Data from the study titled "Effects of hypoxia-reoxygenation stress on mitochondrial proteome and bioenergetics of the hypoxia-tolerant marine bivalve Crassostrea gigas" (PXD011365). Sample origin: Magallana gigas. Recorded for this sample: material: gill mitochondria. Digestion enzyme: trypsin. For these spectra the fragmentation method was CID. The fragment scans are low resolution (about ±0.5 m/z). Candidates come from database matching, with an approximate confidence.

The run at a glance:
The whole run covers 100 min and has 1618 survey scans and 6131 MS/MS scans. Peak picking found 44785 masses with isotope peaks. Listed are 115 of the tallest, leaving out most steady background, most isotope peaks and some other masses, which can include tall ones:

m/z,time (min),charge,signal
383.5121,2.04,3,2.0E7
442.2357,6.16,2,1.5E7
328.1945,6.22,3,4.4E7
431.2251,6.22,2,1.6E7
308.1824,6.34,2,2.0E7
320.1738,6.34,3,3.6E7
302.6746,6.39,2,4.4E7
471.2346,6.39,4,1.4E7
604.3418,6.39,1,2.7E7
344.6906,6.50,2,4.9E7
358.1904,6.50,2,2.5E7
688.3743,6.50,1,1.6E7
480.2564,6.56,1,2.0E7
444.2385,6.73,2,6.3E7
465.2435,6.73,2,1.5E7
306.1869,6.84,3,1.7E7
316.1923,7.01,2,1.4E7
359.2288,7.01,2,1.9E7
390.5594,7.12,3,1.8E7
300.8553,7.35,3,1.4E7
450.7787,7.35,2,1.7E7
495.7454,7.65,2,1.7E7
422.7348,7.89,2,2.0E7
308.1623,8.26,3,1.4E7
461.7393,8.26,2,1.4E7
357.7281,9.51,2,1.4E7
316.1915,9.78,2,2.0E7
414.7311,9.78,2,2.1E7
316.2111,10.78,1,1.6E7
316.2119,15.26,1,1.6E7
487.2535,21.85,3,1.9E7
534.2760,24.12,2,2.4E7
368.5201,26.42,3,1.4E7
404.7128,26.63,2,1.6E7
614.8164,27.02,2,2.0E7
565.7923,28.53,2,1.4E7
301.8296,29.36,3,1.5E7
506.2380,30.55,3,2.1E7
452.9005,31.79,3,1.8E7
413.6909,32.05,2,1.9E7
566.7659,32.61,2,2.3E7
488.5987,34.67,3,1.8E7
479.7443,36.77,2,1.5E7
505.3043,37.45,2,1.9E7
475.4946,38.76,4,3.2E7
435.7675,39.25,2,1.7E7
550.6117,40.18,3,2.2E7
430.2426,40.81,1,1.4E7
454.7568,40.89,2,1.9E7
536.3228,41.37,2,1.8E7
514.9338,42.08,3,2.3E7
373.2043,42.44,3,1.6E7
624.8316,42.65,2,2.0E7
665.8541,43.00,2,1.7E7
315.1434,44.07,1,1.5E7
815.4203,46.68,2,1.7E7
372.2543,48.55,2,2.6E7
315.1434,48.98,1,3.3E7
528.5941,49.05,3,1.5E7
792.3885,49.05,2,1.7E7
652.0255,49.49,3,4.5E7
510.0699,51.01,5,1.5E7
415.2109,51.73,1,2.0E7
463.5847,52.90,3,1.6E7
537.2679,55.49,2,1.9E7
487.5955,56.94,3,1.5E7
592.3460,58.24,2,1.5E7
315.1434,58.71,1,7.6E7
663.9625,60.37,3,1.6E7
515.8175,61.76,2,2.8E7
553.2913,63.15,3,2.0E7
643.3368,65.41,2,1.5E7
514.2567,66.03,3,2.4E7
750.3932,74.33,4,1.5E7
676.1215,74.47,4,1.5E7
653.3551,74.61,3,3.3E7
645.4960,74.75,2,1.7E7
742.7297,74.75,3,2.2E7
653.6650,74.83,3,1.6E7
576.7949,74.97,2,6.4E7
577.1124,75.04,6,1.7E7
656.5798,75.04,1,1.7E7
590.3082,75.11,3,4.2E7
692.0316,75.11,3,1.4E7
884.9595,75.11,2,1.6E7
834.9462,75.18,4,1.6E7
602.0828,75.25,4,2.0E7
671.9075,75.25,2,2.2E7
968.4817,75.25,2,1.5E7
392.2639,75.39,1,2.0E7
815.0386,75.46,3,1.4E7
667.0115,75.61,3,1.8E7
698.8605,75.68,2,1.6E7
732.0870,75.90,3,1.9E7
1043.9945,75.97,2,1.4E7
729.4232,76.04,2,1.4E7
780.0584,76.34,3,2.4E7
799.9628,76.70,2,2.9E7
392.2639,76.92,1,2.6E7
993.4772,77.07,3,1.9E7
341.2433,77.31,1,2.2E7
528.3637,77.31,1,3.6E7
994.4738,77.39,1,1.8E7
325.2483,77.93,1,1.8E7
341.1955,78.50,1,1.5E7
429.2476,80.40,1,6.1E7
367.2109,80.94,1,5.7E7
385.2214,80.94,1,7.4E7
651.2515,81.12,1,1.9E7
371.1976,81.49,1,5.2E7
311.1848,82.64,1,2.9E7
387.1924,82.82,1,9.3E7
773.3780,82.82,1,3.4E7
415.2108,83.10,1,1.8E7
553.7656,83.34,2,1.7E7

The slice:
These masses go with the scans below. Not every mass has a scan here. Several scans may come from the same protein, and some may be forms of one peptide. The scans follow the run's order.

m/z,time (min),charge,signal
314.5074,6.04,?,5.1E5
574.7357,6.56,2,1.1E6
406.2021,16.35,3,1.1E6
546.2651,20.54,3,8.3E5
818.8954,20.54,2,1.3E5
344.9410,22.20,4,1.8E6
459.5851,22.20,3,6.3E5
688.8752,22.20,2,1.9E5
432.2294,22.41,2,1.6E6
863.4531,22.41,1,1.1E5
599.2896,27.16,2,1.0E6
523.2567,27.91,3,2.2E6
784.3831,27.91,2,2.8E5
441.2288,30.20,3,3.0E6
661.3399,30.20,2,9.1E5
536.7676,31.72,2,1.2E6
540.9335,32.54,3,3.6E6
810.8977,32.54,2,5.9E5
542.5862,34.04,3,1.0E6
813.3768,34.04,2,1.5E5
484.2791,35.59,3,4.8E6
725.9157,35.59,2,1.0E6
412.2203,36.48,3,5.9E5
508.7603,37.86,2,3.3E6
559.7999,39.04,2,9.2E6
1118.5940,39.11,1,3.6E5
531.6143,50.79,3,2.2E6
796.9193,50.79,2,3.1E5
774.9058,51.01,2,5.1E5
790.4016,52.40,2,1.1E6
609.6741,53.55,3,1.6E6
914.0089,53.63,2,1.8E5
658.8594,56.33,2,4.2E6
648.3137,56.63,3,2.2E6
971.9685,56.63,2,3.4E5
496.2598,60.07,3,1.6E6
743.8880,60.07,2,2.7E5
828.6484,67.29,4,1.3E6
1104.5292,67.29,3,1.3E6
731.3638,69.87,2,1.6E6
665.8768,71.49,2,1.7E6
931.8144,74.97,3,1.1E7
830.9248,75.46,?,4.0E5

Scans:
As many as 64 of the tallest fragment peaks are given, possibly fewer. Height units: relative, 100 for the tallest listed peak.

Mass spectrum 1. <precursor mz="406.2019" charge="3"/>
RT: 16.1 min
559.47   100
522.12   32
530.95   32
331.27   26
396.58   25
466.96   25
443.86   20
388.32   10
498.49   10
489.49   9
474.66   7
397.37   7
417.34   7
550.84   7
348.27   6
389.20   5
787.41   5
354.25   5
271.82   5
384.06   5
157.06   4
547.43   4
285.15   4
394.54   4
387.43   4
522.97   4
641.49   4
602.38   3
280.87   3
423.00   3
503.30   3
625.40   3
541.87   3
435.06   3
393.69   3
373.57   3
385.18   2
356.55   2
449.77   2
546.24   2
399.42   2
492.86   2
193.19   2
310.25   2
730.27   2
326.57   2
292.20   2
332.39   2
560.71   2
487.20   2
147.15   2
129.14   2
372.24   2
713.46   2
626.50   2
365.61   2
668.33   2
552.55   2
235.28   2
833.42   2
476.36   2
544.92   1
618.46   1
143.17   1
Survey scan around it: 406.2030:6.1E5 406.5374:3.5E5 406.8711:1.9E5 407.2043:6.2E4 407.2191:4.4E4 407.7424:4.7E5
Ranking:
  VGQVSYHDPSK | 0.99
From: AFG3-like protein 2 (CGI_10019392, K1PNC7, Magallana gigas)
Peak labels:
b2+	157.06
b3+	285.15
y3+	331.27
y7++	417.34
b8++	443.86
y8++	466.96
y9-H2O++ or y9-NH3++	522.12
y9++	530.95
y10++	559.47

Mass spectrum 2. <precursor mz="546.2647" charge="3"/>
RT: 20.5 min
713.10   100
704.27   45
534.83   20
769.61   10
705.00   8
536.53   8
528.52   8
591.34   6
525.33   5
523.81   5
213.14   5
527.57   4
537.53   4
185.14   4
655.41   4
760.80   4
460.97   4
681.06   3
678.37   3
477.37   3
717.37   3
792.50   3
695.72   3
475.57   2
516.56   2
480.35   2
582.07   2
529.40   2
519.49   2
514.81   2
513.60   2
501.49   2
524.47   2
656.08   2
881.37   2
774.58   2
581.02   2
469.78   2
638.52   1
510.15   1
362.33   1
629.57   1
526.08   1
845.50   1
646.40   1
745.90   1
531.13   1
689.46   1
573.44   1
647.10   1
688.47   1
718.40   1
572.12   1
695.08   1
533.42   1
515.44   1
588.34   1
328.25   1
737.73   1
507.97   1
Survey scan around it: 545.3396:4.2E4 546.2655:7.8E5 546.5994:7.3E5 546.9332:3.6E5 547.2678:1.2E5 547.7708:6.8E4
Ranking:
  VIDM(ox)LEKNSNDNTK | 0.99
From: methylmalonyl-CoA mutase (CGI_10009501, K1QE55, Magallana gigas)
Peak labels:
a2+	185.14
b2+	213.14
y8++	460.97
y4+	477.37
b8++	480.35
b9++	523.81
y9++	525.33
y10++	582.07
y5+	591.34
y11++	655.41
y6+	678.37
b12++	695.72
y12-H2O++ or y12-NH3++	704.27
y12++	713.10
b6+	717.37
b6+ isotope	718.40
y13++	769.61
y7+	792.50

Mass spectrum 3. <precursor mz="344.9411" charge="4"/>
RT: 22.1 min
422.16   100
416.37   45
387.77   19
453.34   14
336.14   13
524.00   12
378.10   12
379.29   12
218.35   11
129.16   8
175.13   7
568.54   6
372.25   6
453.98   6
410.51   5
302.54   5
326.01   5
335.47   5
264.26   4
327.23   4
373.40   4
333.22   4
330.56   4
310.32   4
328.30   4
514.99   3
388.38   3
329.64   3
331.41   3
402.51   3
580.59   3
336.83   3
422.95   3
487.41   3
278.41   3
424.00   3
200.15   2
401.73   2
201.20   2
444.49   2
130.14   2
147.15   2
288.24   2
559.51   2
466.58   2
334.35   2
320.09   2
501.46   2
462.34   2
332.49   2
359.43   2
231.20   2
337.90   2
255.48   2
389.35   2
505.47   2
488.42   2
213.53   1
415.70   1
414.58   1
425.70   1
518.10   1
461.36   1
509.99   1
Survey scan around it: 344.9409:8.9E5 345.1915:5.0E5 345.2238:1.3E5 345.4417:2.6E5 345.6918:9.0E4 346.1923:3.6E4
Ranking:
  IKTEMDKEALAK | 0.99
From: AFG3-like protein 2 (CGI_10019392, K1PNC7, Magallana gigas)
Peak labels:
y1+	147.15
y2+	218.35
y7++	387.77
y11+++	422.16
y8++	453.34
b9++	524.00

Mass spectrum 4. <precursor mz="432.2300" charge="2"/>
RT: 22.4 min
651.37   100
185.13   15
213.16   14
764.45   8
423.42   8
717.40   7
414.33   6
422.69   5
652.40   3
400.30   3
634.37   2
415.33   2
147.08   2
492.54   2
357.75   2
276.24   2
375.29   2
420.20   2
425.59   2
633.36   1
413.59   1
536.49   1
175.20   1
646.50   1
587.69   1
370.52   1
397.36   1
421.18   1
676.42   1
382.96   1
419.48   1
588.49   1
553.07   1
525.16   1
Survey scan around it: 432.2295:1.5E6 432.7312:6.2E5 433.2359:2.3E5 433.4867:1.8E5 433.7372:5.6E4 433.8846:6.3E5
Ranking:
  VIDM(ox)LEK | 0.98
From: methylmalonyl-CoA mutase (CGI_10009501, K1QE55, Magallana gigas)
Peak labels:
a2+	185.13
b2+	213.16
precursor-H2O++	423.42
y5-NH3+	634.37
y5+	651.37
y5+ isotope	652.40
b6+	717.40
y6+	764.45

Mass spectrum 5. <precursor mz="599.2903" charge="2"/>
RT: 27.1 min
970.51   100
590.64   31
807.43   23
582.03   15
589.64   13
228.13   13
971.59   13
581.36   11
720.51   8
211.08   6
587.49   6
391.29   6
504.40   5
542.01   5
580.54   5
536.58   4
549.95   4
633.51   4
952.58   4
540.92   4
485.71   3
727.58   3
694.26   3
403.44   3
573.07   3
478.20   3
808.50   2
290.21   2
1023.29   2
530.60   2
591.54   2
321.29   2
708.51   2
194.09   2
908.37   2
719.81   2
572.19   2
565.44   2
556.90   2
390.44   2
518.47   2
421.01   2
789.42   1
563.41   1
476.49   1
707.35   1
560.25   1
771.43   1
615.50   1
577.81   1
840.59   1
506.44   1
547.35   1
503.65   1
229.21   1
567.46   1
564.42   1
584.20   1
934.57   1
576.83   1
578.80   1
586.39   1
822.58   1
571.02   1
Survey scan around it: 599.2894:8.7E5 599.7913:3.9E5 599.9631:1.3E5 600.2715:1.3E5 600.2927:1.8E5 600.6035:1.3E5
Ranking:
  VQYSSETLDR | 0.99
From: Puromycin-sensitive aminopeptidase (A0A8W8IJS1, Magallana gigas)
Peak labels:
b2-NH3+	211.08
b2+	228.13
y2+	290.21
b3+	391.29
y3+	403.44
b4+	478.20
y8++	485.71
y4+	504.40
y9++	549.95
precursor-H2O++	590.64
y5+	633.51
b6+	694.26
y6+	720.51
y7+	807.43
y7+ isotope	808.50
y8-H2O+	952.58
y8+	970.51
y8+ isotope	971.59

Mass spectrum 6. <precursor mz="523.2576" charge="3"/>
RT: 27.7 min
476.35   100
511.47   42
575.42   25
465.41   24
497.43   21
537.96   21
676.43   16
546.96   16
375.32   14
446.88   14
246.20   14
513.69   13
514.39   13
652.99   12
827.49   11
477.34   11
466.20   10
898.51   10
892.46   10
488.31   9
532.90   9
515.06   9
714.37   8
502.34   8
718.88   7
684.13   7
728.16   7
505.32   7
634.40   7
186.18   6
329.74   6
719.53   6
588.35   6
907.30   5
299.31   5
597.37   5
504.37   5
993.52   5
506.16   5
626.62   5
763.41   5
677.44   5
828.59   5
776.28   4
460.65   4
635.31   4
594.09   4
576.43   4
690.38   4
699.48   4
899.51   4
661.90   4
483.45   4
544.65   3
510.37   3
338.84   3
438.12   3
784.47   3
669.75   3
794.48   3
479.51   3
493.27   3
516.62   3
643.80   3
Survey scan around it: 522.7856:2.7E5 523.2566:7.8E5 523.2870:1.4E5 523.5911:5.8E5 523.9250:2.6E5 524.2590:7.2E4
Ranking:
  LGKYGDEETVTEAR | 0.99
From: Puromycin-sensitive aminopeptidase (A0A8W8IJS1, Magallana gigas)
Peak labels:
y2+	246.20
b3+	299.31
y3+	375.32
b8++	446.88
y4+	476.35
y4+ isotope	477.34
b9-H2O++	488.31
b9++	497.43
b5-NH3+	502.34
b10-H2O++	537.96
b10++	546.96
y5+	575.42
y5+ isotope	576.43
b11++	597.37
b6+	634.40
b12-H2O++	652.99
b12++	661.90
y6+	676.43
y6+ isotope	677.44
y12++	699.48
y13++	728.16
b7+	763.41
b8+	892.46
b9+	993.52

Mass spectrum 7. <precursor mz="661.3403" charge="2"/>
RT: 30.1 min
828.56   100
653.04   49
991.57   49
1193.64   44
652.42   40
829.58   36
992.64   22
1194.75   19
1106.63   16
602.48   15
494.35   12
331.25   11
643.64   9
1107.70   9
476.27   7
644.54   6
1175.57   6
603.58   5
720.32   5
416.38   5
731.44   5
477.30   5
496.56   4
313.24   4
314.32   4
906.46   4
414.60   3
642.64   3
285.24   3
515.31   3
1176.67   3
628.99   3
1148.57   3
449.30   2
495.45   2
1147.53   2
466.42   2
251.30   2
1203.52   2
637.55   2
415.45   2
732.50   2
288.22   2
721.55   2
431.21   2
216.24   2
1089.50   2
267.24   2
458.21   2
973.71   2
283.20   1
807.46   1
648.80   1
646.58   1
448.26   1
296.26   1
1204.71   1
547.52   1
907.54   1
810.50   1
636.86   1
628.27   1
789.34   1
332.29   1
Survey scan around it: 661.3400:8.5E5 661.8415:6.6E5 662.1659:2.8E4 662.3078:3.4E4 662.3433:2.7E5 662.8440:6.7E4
Ranking:
  KSDYPESVQLR | 0.99
From: long-chain-fatty-acid--CoA ligase (A0A8W8IL50, Magallana gigas)
Peak labels:
b3-H2O+	313.24
b3+	331.25
y3+	416.38
a4+	466.42
b4-H2O+	476.27
b4+	494.35
b4+ isotope	495.45
y8++	496.56
y4+	515.31
y5+	602.48
y5+ isotope	603.58
precursor-H2O++	652.42
b6+	720.32
y6+	731.44
y6+ isotope	732.50
b7+	807.46
y7+	828.56
y7+ isotope	829.58
b8+	906.46
b8+ isotope	907.54
y8+	991.57
y8+ isotope	992.64
y9+	1106.63
y9+ isotope	1107.70
b10+	1147.53
y10-H2O+	1175.57
y10+	1193.64
y10+ isotope	1194.75

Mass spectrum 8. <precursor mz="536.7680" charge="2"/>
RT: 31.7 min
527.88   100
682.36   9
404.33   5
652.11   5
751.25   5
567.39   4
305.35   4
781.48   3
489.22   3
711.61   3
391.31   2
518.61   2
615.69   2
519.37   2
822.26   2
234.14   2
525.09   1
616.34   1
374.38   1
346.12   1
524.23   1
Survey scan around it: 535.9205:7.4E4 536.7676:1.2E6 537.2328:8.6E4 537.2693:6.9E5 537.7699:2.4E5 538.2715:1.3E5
Ranking:
  QYVDYVASK | 0.98
From: Dynamin-type G domain-containing protein (A0A8W8K731, Magallana gigas)
Peak labels:
y2+	234.14
y3+	305.35
b3+	391.31
y4+	404.33
b4-NH3+	489.22
precursor-H2O++	527.88
y5+	567.39
y6+	682.36
b6-NH3+	751.25
y7+	781.48

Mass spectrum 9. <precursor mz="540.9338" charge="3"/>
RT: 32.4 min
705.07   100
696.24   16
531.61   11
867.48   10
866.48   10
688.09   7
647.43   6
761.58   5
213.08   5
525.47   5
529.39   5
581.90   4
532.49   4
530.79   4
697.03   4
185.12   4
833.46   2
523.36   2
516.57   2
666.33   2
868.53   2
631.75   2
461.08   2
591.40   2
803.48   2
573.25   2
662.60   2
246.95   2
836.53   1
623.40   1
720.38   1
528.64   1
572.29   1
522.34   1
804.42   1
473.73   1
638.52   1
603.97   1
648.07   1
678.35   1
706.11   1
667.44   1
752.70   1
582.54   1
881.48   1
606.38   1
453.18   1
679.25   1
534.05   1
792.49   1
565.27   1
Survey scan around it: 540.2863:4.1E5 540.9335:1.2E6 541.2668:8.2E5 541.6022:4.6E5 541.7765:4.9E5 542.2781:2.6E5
Relative to scan 2, the neutral mass is about 15.99 Da lighter. Shared peaks include scan 2's b2+, y9++ and y10++. Shifted by that mass, divided by the ion's charge: scan 2's y11++ to 647.43, y12++ to 705.07, y13++ to 761.58.
Ranking:
  VIDMLEKNSNDNTK | 0.99
From: methylmalonyl-CoA mutase (CGI_10009501, K1QE55, Magallana gigas)
Peak labels:
a2+	185.12
b2+	213.08
y9++	525.47
y10++	581.90
y11++	647.43
y12-H2O++ or y12-NH3++	696.24
y12++	705.07
y13++	761.58

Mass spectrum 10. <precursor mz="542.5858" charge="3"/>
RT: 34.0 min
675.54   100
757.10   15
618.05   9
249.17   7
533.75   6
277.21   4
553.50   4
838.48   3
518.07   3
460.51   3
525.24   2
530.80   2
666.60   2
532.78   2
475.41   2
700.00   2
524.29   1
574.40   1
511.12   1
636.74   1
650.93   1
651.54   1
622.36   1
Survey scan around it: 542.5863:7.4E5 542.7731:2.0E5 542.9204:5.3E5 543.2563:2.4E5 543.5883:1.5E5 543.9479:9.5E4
Ranking:
  LYDEADMQEEKVR | 0.99
From: Puromycin-sensitive aminopeptidase (A0A8W8IJS1, Magallana gigas)
Peak labels:
a2+	249.17
b2+	277.21
y7++	460.51
y8++	518.07
y9++	553.50
y10++	618.05
y11++	675.54
y12++	757.10
b7+	838.48

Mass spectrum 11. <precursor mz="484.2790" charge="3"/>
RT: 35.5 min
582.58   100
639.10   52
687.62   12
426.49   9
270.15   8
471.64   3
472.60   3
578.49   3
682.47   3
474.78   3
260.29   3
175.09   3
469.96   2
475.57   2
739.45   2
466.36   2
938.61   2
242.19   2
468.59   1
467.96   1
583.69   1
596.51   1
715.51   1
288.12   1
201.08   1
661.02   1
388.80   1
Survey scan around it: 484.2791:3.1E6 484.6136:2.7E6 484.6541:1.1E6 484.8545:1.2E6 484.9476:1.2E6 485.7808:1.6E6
Ranking:
  SSLPQPIKNPEIK | 0.99
From: aldehyde dehydrogenase (NAD(+)) (CGI_10012671, K1QNT7, Magallana gigas)
Peak labels:
b2+	175.09
b3-H2O+	270.15
b8++ or y11+++	426.49
y8++	469.96
y10++	582.58
y11++	639.10
y12++	682.47
y8+	938.61

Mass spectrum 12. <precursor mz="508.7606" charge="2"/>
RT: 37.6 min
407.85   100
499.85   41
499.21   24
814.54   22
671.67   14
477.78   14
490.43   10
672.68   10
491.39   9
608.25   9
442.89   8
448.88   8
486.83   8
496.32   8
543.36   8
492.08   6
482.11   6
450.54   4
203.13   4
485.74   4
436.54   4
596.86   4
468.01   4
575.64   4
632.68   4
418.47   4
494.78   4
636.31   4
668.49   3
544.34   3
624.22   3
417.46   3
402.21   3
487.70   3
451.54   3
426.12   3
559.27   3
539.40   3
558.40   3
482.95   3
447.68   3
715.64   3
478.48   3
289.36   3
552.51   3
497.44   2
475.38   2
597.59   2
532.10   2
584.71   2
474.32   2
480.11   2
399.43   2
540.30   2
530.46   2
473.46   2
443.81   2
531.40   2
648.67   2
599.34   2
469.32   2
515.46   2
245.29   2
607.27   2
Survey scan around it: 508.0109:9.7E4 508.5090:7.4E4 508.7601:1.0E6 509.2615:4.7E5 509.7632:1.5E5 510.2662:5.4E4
Ranking: no reliable match

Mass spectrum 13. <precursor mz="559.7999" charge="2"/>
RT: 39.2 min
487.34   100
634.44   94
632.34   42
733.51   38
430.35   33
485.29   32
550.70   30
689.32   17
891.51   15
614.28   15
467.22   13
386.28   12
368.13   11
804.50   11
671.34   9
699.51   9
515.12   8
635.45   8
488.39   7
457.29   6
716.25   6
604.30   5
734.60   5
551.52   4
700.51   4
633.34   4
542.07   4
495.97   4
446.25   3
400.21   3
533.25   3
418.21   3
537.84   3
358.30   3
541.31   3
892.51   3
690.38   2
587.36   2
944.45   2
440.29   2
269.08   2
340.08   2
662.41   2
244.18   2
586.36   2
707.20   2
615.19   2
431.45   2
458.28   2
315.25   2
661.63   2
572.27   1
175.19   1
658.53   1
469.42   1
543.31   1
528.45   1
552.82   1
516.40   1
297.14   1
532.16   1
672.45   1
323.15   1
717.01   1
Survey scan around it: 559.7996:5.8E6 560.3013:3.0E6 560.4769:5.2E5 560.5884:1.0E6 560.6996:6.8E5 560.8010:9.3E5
Ranking:
  AGVSAVFGPGTR | 0.99
From: methylmalonyl-CoA mutase (CGI_10009501, K1QE55, Magallana gigas)
Peak labels:
y1+	175.19
a5+	358.30
b5-H2O+	368.13
b5+	386.28
y4+	430.35
y4+ isotope	431.45
a6+	457.29
b6-H2O+	467.22
b6+	485.29
y5+	487.34
y5+ isotope	488.39
y10++	495.97
precursor-H2O++	550.70
b7-H2O+	614.28
b7-H2O+ isotope	615.19
b7+	632.34
b7+ isotope	633.34
y6+	634.44
y6+ isotope	635.45
b8-H2O+	671.34
b8-H2O+ isotope	672.45
b8+	689.32
b8+ isotope	690.38
y7+	733.51
y7+ isotope	734.60
y8+	804.50
y9+	891.51
y9+ isotope	892.51
b11+	944.45

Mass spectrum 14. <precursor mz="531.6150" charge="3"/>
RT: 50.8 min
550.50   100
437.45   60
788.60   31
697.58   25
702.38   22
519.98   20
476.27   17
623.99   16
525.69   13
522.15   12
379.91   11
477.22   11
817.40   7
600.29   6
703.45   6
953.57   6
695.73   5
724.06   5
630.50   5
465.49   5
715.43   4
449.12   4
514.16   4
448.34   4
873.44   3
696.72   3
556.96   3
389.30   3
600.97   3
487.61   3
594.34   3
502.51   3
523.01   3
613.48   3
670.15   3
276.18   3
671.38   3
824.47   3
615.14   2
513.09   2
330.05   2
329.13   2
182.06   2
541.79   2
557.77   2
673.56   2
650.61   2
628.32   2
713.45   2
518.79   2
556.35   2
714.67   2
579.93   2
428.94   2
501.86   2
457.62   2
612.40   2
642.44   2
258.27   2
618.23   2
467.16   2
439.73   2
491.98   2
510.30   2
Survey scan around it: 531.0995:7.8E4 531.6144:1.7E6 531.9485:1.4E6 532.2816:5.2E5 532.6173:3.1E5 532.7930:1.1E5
Ranking:
  QAFFPEDKQLLEK | 0.99
From: EF-hand domain-containing protein (A0A8W8HVX8, Magallana gigas)
Peak labels:
b2-H2O+	182.06
y2+	276.18
y6++	379.91
y3+	389.30
y7++	437.45
b4-H2O+	476.27
precursor-H2O+++	525.69
y9++	550.50
y10++	623.99
y5+	630.50
y11++	697.58
b6-H2O+	702.38
b6-H2O+ isotope	703.45
y7+	873.44

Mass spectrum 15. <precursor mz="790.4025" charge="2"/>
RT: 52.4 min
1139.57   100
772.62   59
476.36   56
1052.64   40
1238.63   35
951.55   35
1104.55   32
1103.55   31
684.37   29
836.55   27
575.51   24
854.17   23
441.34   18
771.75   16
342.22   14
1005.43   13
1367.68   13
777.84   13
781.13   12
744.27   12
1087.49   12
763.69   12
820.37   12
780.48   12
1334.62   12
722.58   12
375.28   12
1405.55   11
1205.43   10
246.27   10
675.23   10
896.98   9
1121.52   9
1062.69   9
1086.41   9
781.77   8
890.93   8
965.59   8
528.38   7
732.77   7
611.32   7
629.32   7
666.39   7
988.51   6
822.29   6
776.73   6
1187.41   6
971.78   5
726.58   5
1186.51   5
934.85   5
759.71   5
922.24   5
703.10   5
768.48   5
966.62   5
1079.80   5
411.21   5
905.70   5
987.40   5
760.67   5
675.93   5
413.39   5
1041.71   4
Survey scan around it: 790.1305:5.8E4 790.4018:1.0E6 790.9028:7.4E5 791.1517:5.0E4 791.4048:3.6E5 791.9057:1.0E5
Ranking:
  LVEVSTDNFVTEAR | 0.99
From: Puromycin-sensitive aminopeptidase (A0A8W8IJS1, Magallana gigas)
Peak labels:
y2+	246.27
b3+	342.22
y3+	375.28
a4+	413.39
b4+	441.34
y4+	476.36
b5+	528.38
y5+	575.51
b6-H2O+	611.32
b6+	629.32
y12++	684.37
y6+	722.58
b7-H2O+	726.58
b7+	744.27
precursor-H2O++	781.77
y7+	836.55
y8+	951.55
b9-H2O+	987.40
b9-NH3+	988.51
b9+	1005.43
y9+	1052.64
b10-NH3+	1087.49
b10+	1104.55
y10-H2O+	1121.52
y10+	1139.57
b11+	1205.43
y11+	1238.63
b12+	1334.62
y12+	1367.68
b13+	1405.55

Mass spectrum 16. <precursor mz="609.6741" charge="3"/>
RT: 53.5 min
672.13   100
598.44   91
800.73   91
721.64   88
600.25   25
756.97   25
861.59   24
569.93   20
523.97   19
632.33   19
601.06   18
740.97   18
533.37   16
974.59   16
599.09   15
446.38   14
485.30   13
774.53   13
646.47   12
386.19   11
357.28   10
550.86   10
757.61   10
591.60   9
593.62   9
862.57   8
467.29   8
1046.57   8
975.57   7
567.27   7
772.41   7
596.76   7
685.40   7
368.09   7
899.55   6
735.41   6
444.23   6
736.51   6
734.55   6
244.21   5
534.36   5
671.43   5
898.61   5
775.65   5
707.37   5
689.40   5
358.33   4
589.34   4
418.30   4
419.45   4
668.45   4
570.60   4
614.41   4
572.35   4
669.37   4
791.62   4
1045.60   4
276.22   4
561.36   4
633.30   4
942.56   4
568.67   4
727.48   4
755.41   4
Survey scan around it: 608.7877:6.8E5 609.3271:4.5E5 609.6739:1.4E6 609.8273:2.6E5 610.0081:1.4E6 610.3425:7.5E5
Compared with scan 13, this peptide measures about 708.42 Da heavier. The peaks in common include scan 13's b5+, b6+, b7+ and b8+.
Ranking:
  AGVSAVFGPGTRIPDAAIK | 0.90
From: methylmalonyl-CoA mutase (CGI_10009501, K1QE55, Magallana gigas)
Peak labels:
b5+	386.19
b6-H2O+	467.29
b6+	485.30
b12++	550.86
y11++	569.93
y12++	598.44
b7+	632.33
b7+ isotope	633.30
b8-H2O+	671.43
y13++	672.13
b8+	689.40
y14++	721.64
y7+	727.48
y15++	756.97
y16++	800.73

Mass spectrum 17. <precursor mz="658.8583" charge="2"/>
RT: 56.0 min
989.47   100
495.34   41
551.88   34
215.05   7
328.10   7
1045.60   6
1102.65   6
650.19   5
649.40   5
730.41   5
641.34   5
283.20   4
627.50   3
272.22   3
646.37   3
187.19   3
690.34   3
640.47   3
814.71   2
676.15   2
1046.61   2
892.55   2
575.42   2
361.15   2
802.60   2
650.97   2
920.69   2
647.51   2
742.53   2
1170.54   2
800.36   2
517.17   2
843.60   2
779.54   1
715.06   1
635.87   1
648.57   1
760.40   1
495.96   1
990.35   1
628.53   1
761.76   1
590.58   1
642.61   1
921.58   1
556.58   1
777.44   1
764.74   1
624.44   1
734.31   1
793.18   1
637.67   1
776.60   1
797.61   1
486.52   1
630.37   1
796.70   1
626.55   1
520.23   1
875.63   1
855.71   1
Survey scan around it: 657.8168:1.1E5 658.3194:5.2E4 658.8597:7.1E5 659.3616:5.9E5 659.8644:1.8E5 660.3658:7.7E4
Ranking:
  TLIPDM(ox)IQELK | 0.99
From: methylmalonyl-CoA mutase (CGI_10009501, K1QE55, Magallana gigas)
Peak labels:
a2+	187.19
b2+	215.05
b3+	328.10
y8++	495.34
y9++	551.88
y7+	892.55
y8+	989.47
y8+ isotope	990.35
y9+	1102.65

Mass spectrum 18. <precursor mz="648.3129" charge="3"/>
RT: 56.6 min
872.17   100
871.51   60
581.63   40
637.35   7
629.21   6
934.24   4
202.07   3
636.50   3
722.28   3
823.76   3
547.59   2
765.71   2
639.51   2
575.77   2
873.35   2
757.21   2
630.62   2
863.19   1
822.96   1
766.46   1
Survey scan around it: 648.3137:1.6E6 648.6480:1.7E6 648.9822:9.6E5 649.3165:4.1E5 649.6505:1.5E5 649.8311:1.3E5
Ranking:
  SNPDSWYSYDNLVVKR | 0.90
From: Uncharacterized protein (A0A8W8IAP3, Magallana gigas)
Peak labels:
b2+	202.07
y9++	547.59
y14+++	581.63
y10++	629.21
y12++	765.71
y14++	871.51

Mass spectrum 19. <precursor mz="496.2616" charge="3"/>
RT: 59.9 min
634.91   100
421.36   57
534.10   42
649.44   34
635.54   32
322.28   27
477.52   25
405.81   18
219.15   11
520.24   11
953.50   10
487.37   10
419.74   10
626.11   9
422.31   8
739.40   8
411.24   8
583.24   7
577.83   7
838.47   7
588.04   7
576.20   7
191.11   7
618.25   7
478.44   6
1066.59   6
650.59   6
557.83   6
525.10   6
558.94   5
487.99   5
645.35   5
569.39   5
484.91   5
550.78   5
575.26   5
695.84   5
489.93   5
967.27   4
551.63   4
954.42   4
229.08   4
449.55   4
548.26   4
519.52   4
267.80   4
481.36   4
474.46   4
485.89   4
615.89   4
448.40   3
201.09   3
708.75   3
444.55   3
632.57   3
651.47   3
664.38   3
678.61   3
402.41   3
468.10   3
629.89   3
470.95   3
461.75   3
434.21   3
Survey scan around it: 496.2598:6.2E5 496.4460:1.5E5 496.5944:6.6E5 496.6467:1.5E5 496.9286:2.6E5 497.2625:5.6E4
Ranking:
  AFNDKYVDIVFR | 0.99
From: EF-hand domain-containing protein (A0A8W8HVX8, Magallana gigas)
Peak labels:
b2+	219.15
y2+	322.28
b7++	419.74
y3+	421.36
y3+ isotope	422.31
b8++	477.52
y8++	520.24
b9++	534.10
y9++	577.83
y10-H2O++	626.11
y10++	634.91
y5+	649.44
y5+ isotope	650.59
b6+	739.40
b7+	838.47
b8+	953.50
b8+ isotope	954.42
b9+	1066.59

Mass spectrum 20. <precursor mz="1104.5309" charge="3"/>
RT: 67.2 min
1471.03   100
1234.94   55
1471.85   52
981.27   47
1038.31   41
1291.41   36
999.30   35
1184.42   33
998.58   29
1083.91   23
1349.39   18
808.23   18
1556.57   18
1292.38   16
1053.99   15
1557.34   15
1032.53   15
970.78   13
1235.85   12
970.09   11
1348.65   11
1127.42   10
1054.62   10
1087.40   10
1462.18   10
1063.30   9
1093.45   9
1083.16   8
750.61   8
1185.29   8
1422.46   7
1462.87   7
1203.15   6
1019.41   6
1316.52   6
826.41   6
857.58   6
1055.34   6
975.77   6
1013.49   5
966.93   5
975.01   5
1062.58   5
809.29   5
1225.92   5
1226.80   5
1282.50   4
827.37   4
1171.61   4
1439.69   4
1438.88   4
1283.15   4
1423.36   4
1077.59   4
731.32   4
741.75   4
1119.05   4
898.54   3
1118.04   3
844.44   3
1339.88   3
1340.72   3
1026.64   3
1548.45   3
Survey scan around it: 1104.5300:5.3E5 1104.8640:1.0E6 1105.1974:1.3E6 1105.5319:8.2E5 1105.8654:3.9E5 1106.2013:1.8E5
Ranking:
  TVGNPFDLTNEQGPQVDQEQTDKIM(ox)SYIK | 0.99
From: aldehyde dehydrogenase (NAD(+)) (CGI_10012671, K1QNT7, Magallana gigas)
Peak labels:
b7+	731.32
y13++	808.23
b8-H2O+	826.41
b8+	844.44
y14++	857.58
y7+	898.54
y16++	970.09
y25+++	981.27
y17++	998.58
y8+	1013.49
y27+++	1038.31
y18-NH3++ or y18-H2O++	1053.99
y18++	1062.58
y19++	1127.42
b11-NH3+	1171.61
y20++	1184.42
y21++	1234.94
y22++	1291.41
b12+	1316.52
y23++	1348.65
y24++	1422.46
y25-NH3++ or y25-H2O++	1462.18
y25++	1471.03
y27++	1556.57

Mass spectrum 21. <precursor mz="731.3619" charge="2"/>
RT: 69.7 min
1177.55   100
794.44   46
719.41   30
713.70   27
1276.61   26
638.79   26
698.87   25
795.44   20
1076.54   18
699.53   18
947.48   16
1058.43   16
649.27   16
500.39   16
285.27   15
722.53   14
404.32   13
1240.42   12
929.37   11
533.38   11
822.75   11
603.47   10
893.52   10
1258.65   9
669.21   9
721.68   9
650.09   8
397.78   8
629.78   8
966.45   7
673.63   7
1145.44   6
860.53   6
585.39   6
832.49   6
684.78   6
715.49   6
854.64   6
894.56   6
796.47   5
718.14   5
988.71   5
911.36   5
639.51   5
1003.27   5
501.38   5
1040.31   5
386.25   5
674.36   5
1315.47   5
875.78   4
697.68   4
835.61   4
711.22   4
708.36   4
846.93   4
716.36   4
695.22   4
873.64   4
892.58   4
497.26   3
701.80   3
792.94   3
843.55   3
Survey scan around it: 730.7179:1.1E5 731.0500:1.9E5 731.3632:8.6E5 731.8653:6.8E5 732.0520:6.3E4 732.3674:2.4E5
Ranking:
  NAVTEDLWESLGK | 0.99
From: Puromycin-sensitive aminopeptidase (A0A8W8IJS1, Magallana gigas)
Peak labels:
b3+	285.27
y4+	404.32
b5-H2O+	497.26
y5+	533.38
y11++	638.79
y12++	674.36
y6+	719.41
precursor-H2O++	722.53
y7+	832.49
b8-H2O+	911.36
b8+	929.37
y8+	947.48
b9+	1058.43
y9+	1076.54
b10+	1145.44
y10+	1177.55
b11+	1258.65
y11+	1276.61

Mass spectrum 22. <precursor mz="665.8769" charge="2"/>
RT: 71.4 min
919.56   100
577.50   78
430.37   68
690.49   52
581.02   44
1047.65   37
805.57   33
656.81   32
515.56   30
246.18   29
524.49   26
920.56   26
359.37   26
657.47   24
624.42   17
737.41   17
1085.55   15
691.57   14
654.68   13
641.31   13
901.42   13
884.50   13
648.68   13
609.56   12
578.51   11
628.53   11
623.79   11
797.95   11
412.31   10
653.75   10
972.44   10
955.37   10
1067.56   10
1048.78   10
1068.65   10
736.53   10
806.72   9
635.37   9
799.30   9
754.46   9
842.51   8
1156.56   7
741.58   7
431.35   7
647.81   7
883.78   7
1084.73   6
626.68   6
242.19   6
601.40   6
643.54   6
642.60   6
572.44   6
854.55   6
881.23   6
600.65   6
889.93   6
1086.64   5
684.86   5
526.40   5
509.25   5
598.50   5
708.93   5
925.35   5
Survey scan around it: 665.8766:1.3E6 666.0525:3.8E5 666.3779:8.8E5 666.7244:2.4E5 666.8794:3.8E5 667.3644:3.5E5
Ranking:
  LGLQNDLFALAR | 0.99
From: Puromycin-sensitive aminopeptidase (A0A8W8IJS1, Magallana gigas)
Peak labels:
y2+	246.18
y3+	359.37
b4+	412.31
y4+	430.37
y4+ isotope	431.35
b5-NH3+	509.25
y9++	524.49
b5+	526.40
y5+	577.50
y5+ isotope	578.51
y10++	581.02
y11++	609.56
b6-NH3+	624.42
b6+	641.31
precursor-H2O++	656.81
y6+	690.49
y6+ isotope	691.57
b7-H2O+	736.53
b7-NH3+	737.41
b7+	754.46
y7+	805.57
y7+ isotope	806.72
b8-NH3+	884.50
b8+	901.42
y8+	919.56
y8+ isotope	920.56
b9+	972.44
y9+	1047.65
y9+ isotope	1048.78
b10-H2O+	1067.56
b10+	1085.55
b10+ isotope	1086.64
b11+	1156.56

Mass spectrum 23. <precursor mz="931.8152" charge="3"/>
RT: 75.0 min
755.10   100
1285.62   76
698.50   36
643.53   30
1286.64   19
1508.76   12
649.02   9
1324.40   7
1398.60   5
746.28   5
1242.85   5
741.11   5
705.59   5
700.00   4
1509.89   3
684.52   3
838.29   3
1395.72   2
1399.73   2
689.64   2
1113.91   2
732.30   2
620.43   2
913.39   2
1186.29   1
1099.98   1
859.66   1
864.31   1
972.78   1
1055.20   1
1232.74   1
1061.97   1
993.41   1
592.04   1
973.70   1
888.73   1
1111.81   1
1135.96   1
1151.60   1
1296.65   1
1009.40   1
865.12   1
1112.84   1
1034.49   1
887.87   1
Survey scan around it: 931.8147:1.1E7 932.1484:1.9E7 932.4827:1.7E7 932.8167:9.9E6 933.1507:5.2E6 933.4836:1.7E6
Ranking:
  NM(ox)GRPDILVVAGGVIPPQDYDFLYK | 0.99
From: methylmalonyl-CoA mutase (CGI_10009501, K1QE55, Magallana gigas)
Peak labels:
y10++	643.53
b13++	649.02
b14++	698.50
y11++	700.00
b15++	755.10
b23++	1242.85
y10+	1285.62
y10+ isotope	1286.64
b13+	1296.65
b24++	1324.40
b14+	1395.72
y11+	1398.60
y11+ isotope	1399.73
b15+	1508.76
b15+ isotope	1509.89

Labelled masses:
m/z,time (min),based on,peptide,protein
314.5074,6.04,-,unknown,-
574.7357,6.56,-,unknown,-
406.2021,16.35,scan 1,VGQVSYHDPSK,AFG3-like protein 2 (K1PNC7)
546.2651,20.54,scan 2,VIDM(ox)LEKNSNDNTK,methylmalonyl-CoA mutase (K1QE55)
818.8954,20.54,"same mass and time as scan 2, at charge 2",VIDM(ox)LEKNSNDNTK,methylmalonyl-CoA mutase (K1QE55)
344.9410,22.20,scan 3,IKTEMDKEALAK,AFG3-like protein 2 (K1PNC7)
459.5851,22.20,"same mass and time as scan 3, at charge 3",IKTEMDKEALAK,AFG3-like protein 2 (K1PNC7)
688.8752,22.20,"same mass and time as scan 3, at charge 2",IKTEMDKEALAK,AFG3-like protein 2 (K1PNC7)
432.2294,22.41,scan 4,VIDM(ox)LEK,methylmalonyl-CoA mutase (K1QE55)
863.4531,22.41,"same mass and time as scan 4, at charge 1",VIDM(ox)LEK,methylmalonyl-CoA mutase (K1QE55)
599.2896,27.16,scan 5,VQYSSETLDR,Puromycin-sensitive aminopeptidase (A0A8W8IJS1)
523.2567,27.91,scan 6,LGKYGDEETVTEAR,Puromycin-sensitive aminopeptidase (A0A8W8IJS1)
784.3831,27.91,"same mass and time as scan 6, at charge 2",LGKYGDEETVTEAR,Puromycin-sensitive aminopeptidase (A0A8W8IJS1)
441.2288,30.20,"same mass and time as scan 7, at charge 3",KSDYPESVQLR,long-chain-fatty-acid--CoA ligase (A0A8W8IL50)
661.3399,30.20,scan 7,KSDYPESVQLR,long-chain-fatty-acid--CoA ligase (A0A8W8IL50)
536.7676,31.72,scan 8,QYVDYVASK,Dynamin-type G domain-containing protein (A0A8W8K731)
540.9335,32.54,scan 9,VIDMLEKNSNDNTK,methylmalonyl-CoA mutase (K1QE55)
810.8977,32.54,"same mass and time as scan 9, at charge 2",VIDMLEKNSNDNTK,methylmalonyl-CoA mutase (K1QE55)
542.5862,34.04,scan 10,LYDEADMQEEKVR,Puromycin-sensitive aminopeptidase (A0A8W8IJS1)
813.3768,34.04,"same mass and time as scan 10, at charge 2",LYDEADMQEEKVR,Puromycin-sensitive aminopeptidase (A0A8W8IJS1)
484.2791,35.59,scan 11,SSLPQPIKNPEIK,aldehyde dehydrogenase (NAD(+)) (K1QNT7)
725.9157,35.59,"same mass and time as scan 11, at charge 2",SSLPQPIKNPEIK,aldehyde dehydrogenase (NAD(+)) (K1QNT7)
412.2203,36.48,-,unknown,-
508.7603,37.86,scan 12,unknown,-
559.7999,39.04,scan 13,AGVSAVFGPGTR,methylmalonyl-CoA mutase (K1QE55)
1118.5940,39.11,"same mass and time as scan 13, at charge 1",AGVSAVFGPGTR,methylmalonyl-CoA mutase (K1QE55)
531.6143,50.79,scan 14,QAFFPEDKQLLEK,EF-hand domain-containing protein (A0A8W8HVX8)
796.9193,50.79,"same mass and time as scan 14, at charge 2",QAFFPEDKQLLEK,EF-hand domain-containing protein (A0A8W8HVX8)
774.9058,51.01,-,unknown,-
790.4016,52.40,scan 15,LVEVSTDNFVTEAR,Puromycin-sensitive aminopeptidase (A0A8W8IJS1)
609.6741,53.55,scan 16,AGVSAVFGPGTRIPDAAIK,methylmalonyl-CoA mutase (K1QE55)
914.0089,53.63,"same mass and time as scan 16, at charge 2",AGVSAVFGPGTRIPDAAIK,methylmalonyl-CoA mutase (K1QE55)
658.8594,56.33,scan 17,TLIPDM(ox)IQELK,methylmalonyl-CoA mutase (K1QE55)
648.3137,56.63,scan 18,SNPDSWYSYDNLVVKR,Uncharacterized protein (A0A8W8IAP3)
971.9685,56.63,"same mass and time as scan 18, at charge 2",SNPDSWYSYDNLVVKR,Uncharacterized protein (A0A8W8IAP3)
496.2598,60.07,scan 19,AFNDKYVDIVFR,EF-hand domain-containing protein (A0A8W8HVX8)
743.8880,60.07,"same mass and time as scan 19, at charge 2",AFNDKYVDIVFR,EF-hand domain-containing protein (A0A8W8HVX8)
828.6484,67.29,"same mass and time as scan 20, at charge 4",TVGNPFDLTNEQGPQVDQEQTDKIM(ox)SYIK,aldehyde dehydrogenase (NAD(+)) (K1QNT7)
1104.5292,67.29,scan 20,TVGNPFDLTNEQGPQVDQEQTDKIM(ox)SYIK,aldehyde dehydrogenase (NAD(+)) (K1QNT7)
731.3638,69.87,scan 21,NAVTEDLWESLGK,Puromycin-sensitive aminopeptidase (A0A8W8IJS1)
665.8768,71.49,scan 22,LGLQNDLFALAR,Puromycin-sensitive aminopeptidase (A0A8W8IJS1)
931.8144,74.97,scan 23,NM(ox)GRPDILVVAGGVIPPQDYDFLYK,methylmalonyl-CoA mutase (K1QE55)
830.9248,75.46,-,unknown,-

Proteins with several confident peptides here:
- Scans 1 and 3: 2 peptides of AFG3-like protein 2 (CGI_10019392, K1PNC7, Magallana gigas). These scans cover residues 511-522 and 685-695 of its 834 residues.
- Scans 2, 4, 9, 13, 16, 17 and 23: 6 peptides of methylmalonyl-CoA mutase (CGI_10009501, K1QE55, Magallana gigas). These scans cover residues 667-735 of its 741 residues.
- Scans 5, 6, 10, 15, 21 and 22: 6 peptides of Puromycin-sensitive aminopeptidase (A0A8W8IJS1, Magallana gigas). These scans cover residues 495-507, 614-623, 639-650, 736-749, 789-801 and 873-886 of its 1145 residues.
- Scans 11 and 20: 2 peptides of aldehyde dehydrogenase (NAD(+)) (CGI_10012671, K1QNT7, Magallana gigas). These scans cover residues 25-37 and 349-377 of its 519 residues.
- Scans 14 and 19: 2 peptides of EF-hand domain-containing protein (A0A8W8HVX8, Magallana gigas). These scans cover residues 243-255 and 323-334 of its 659 residues.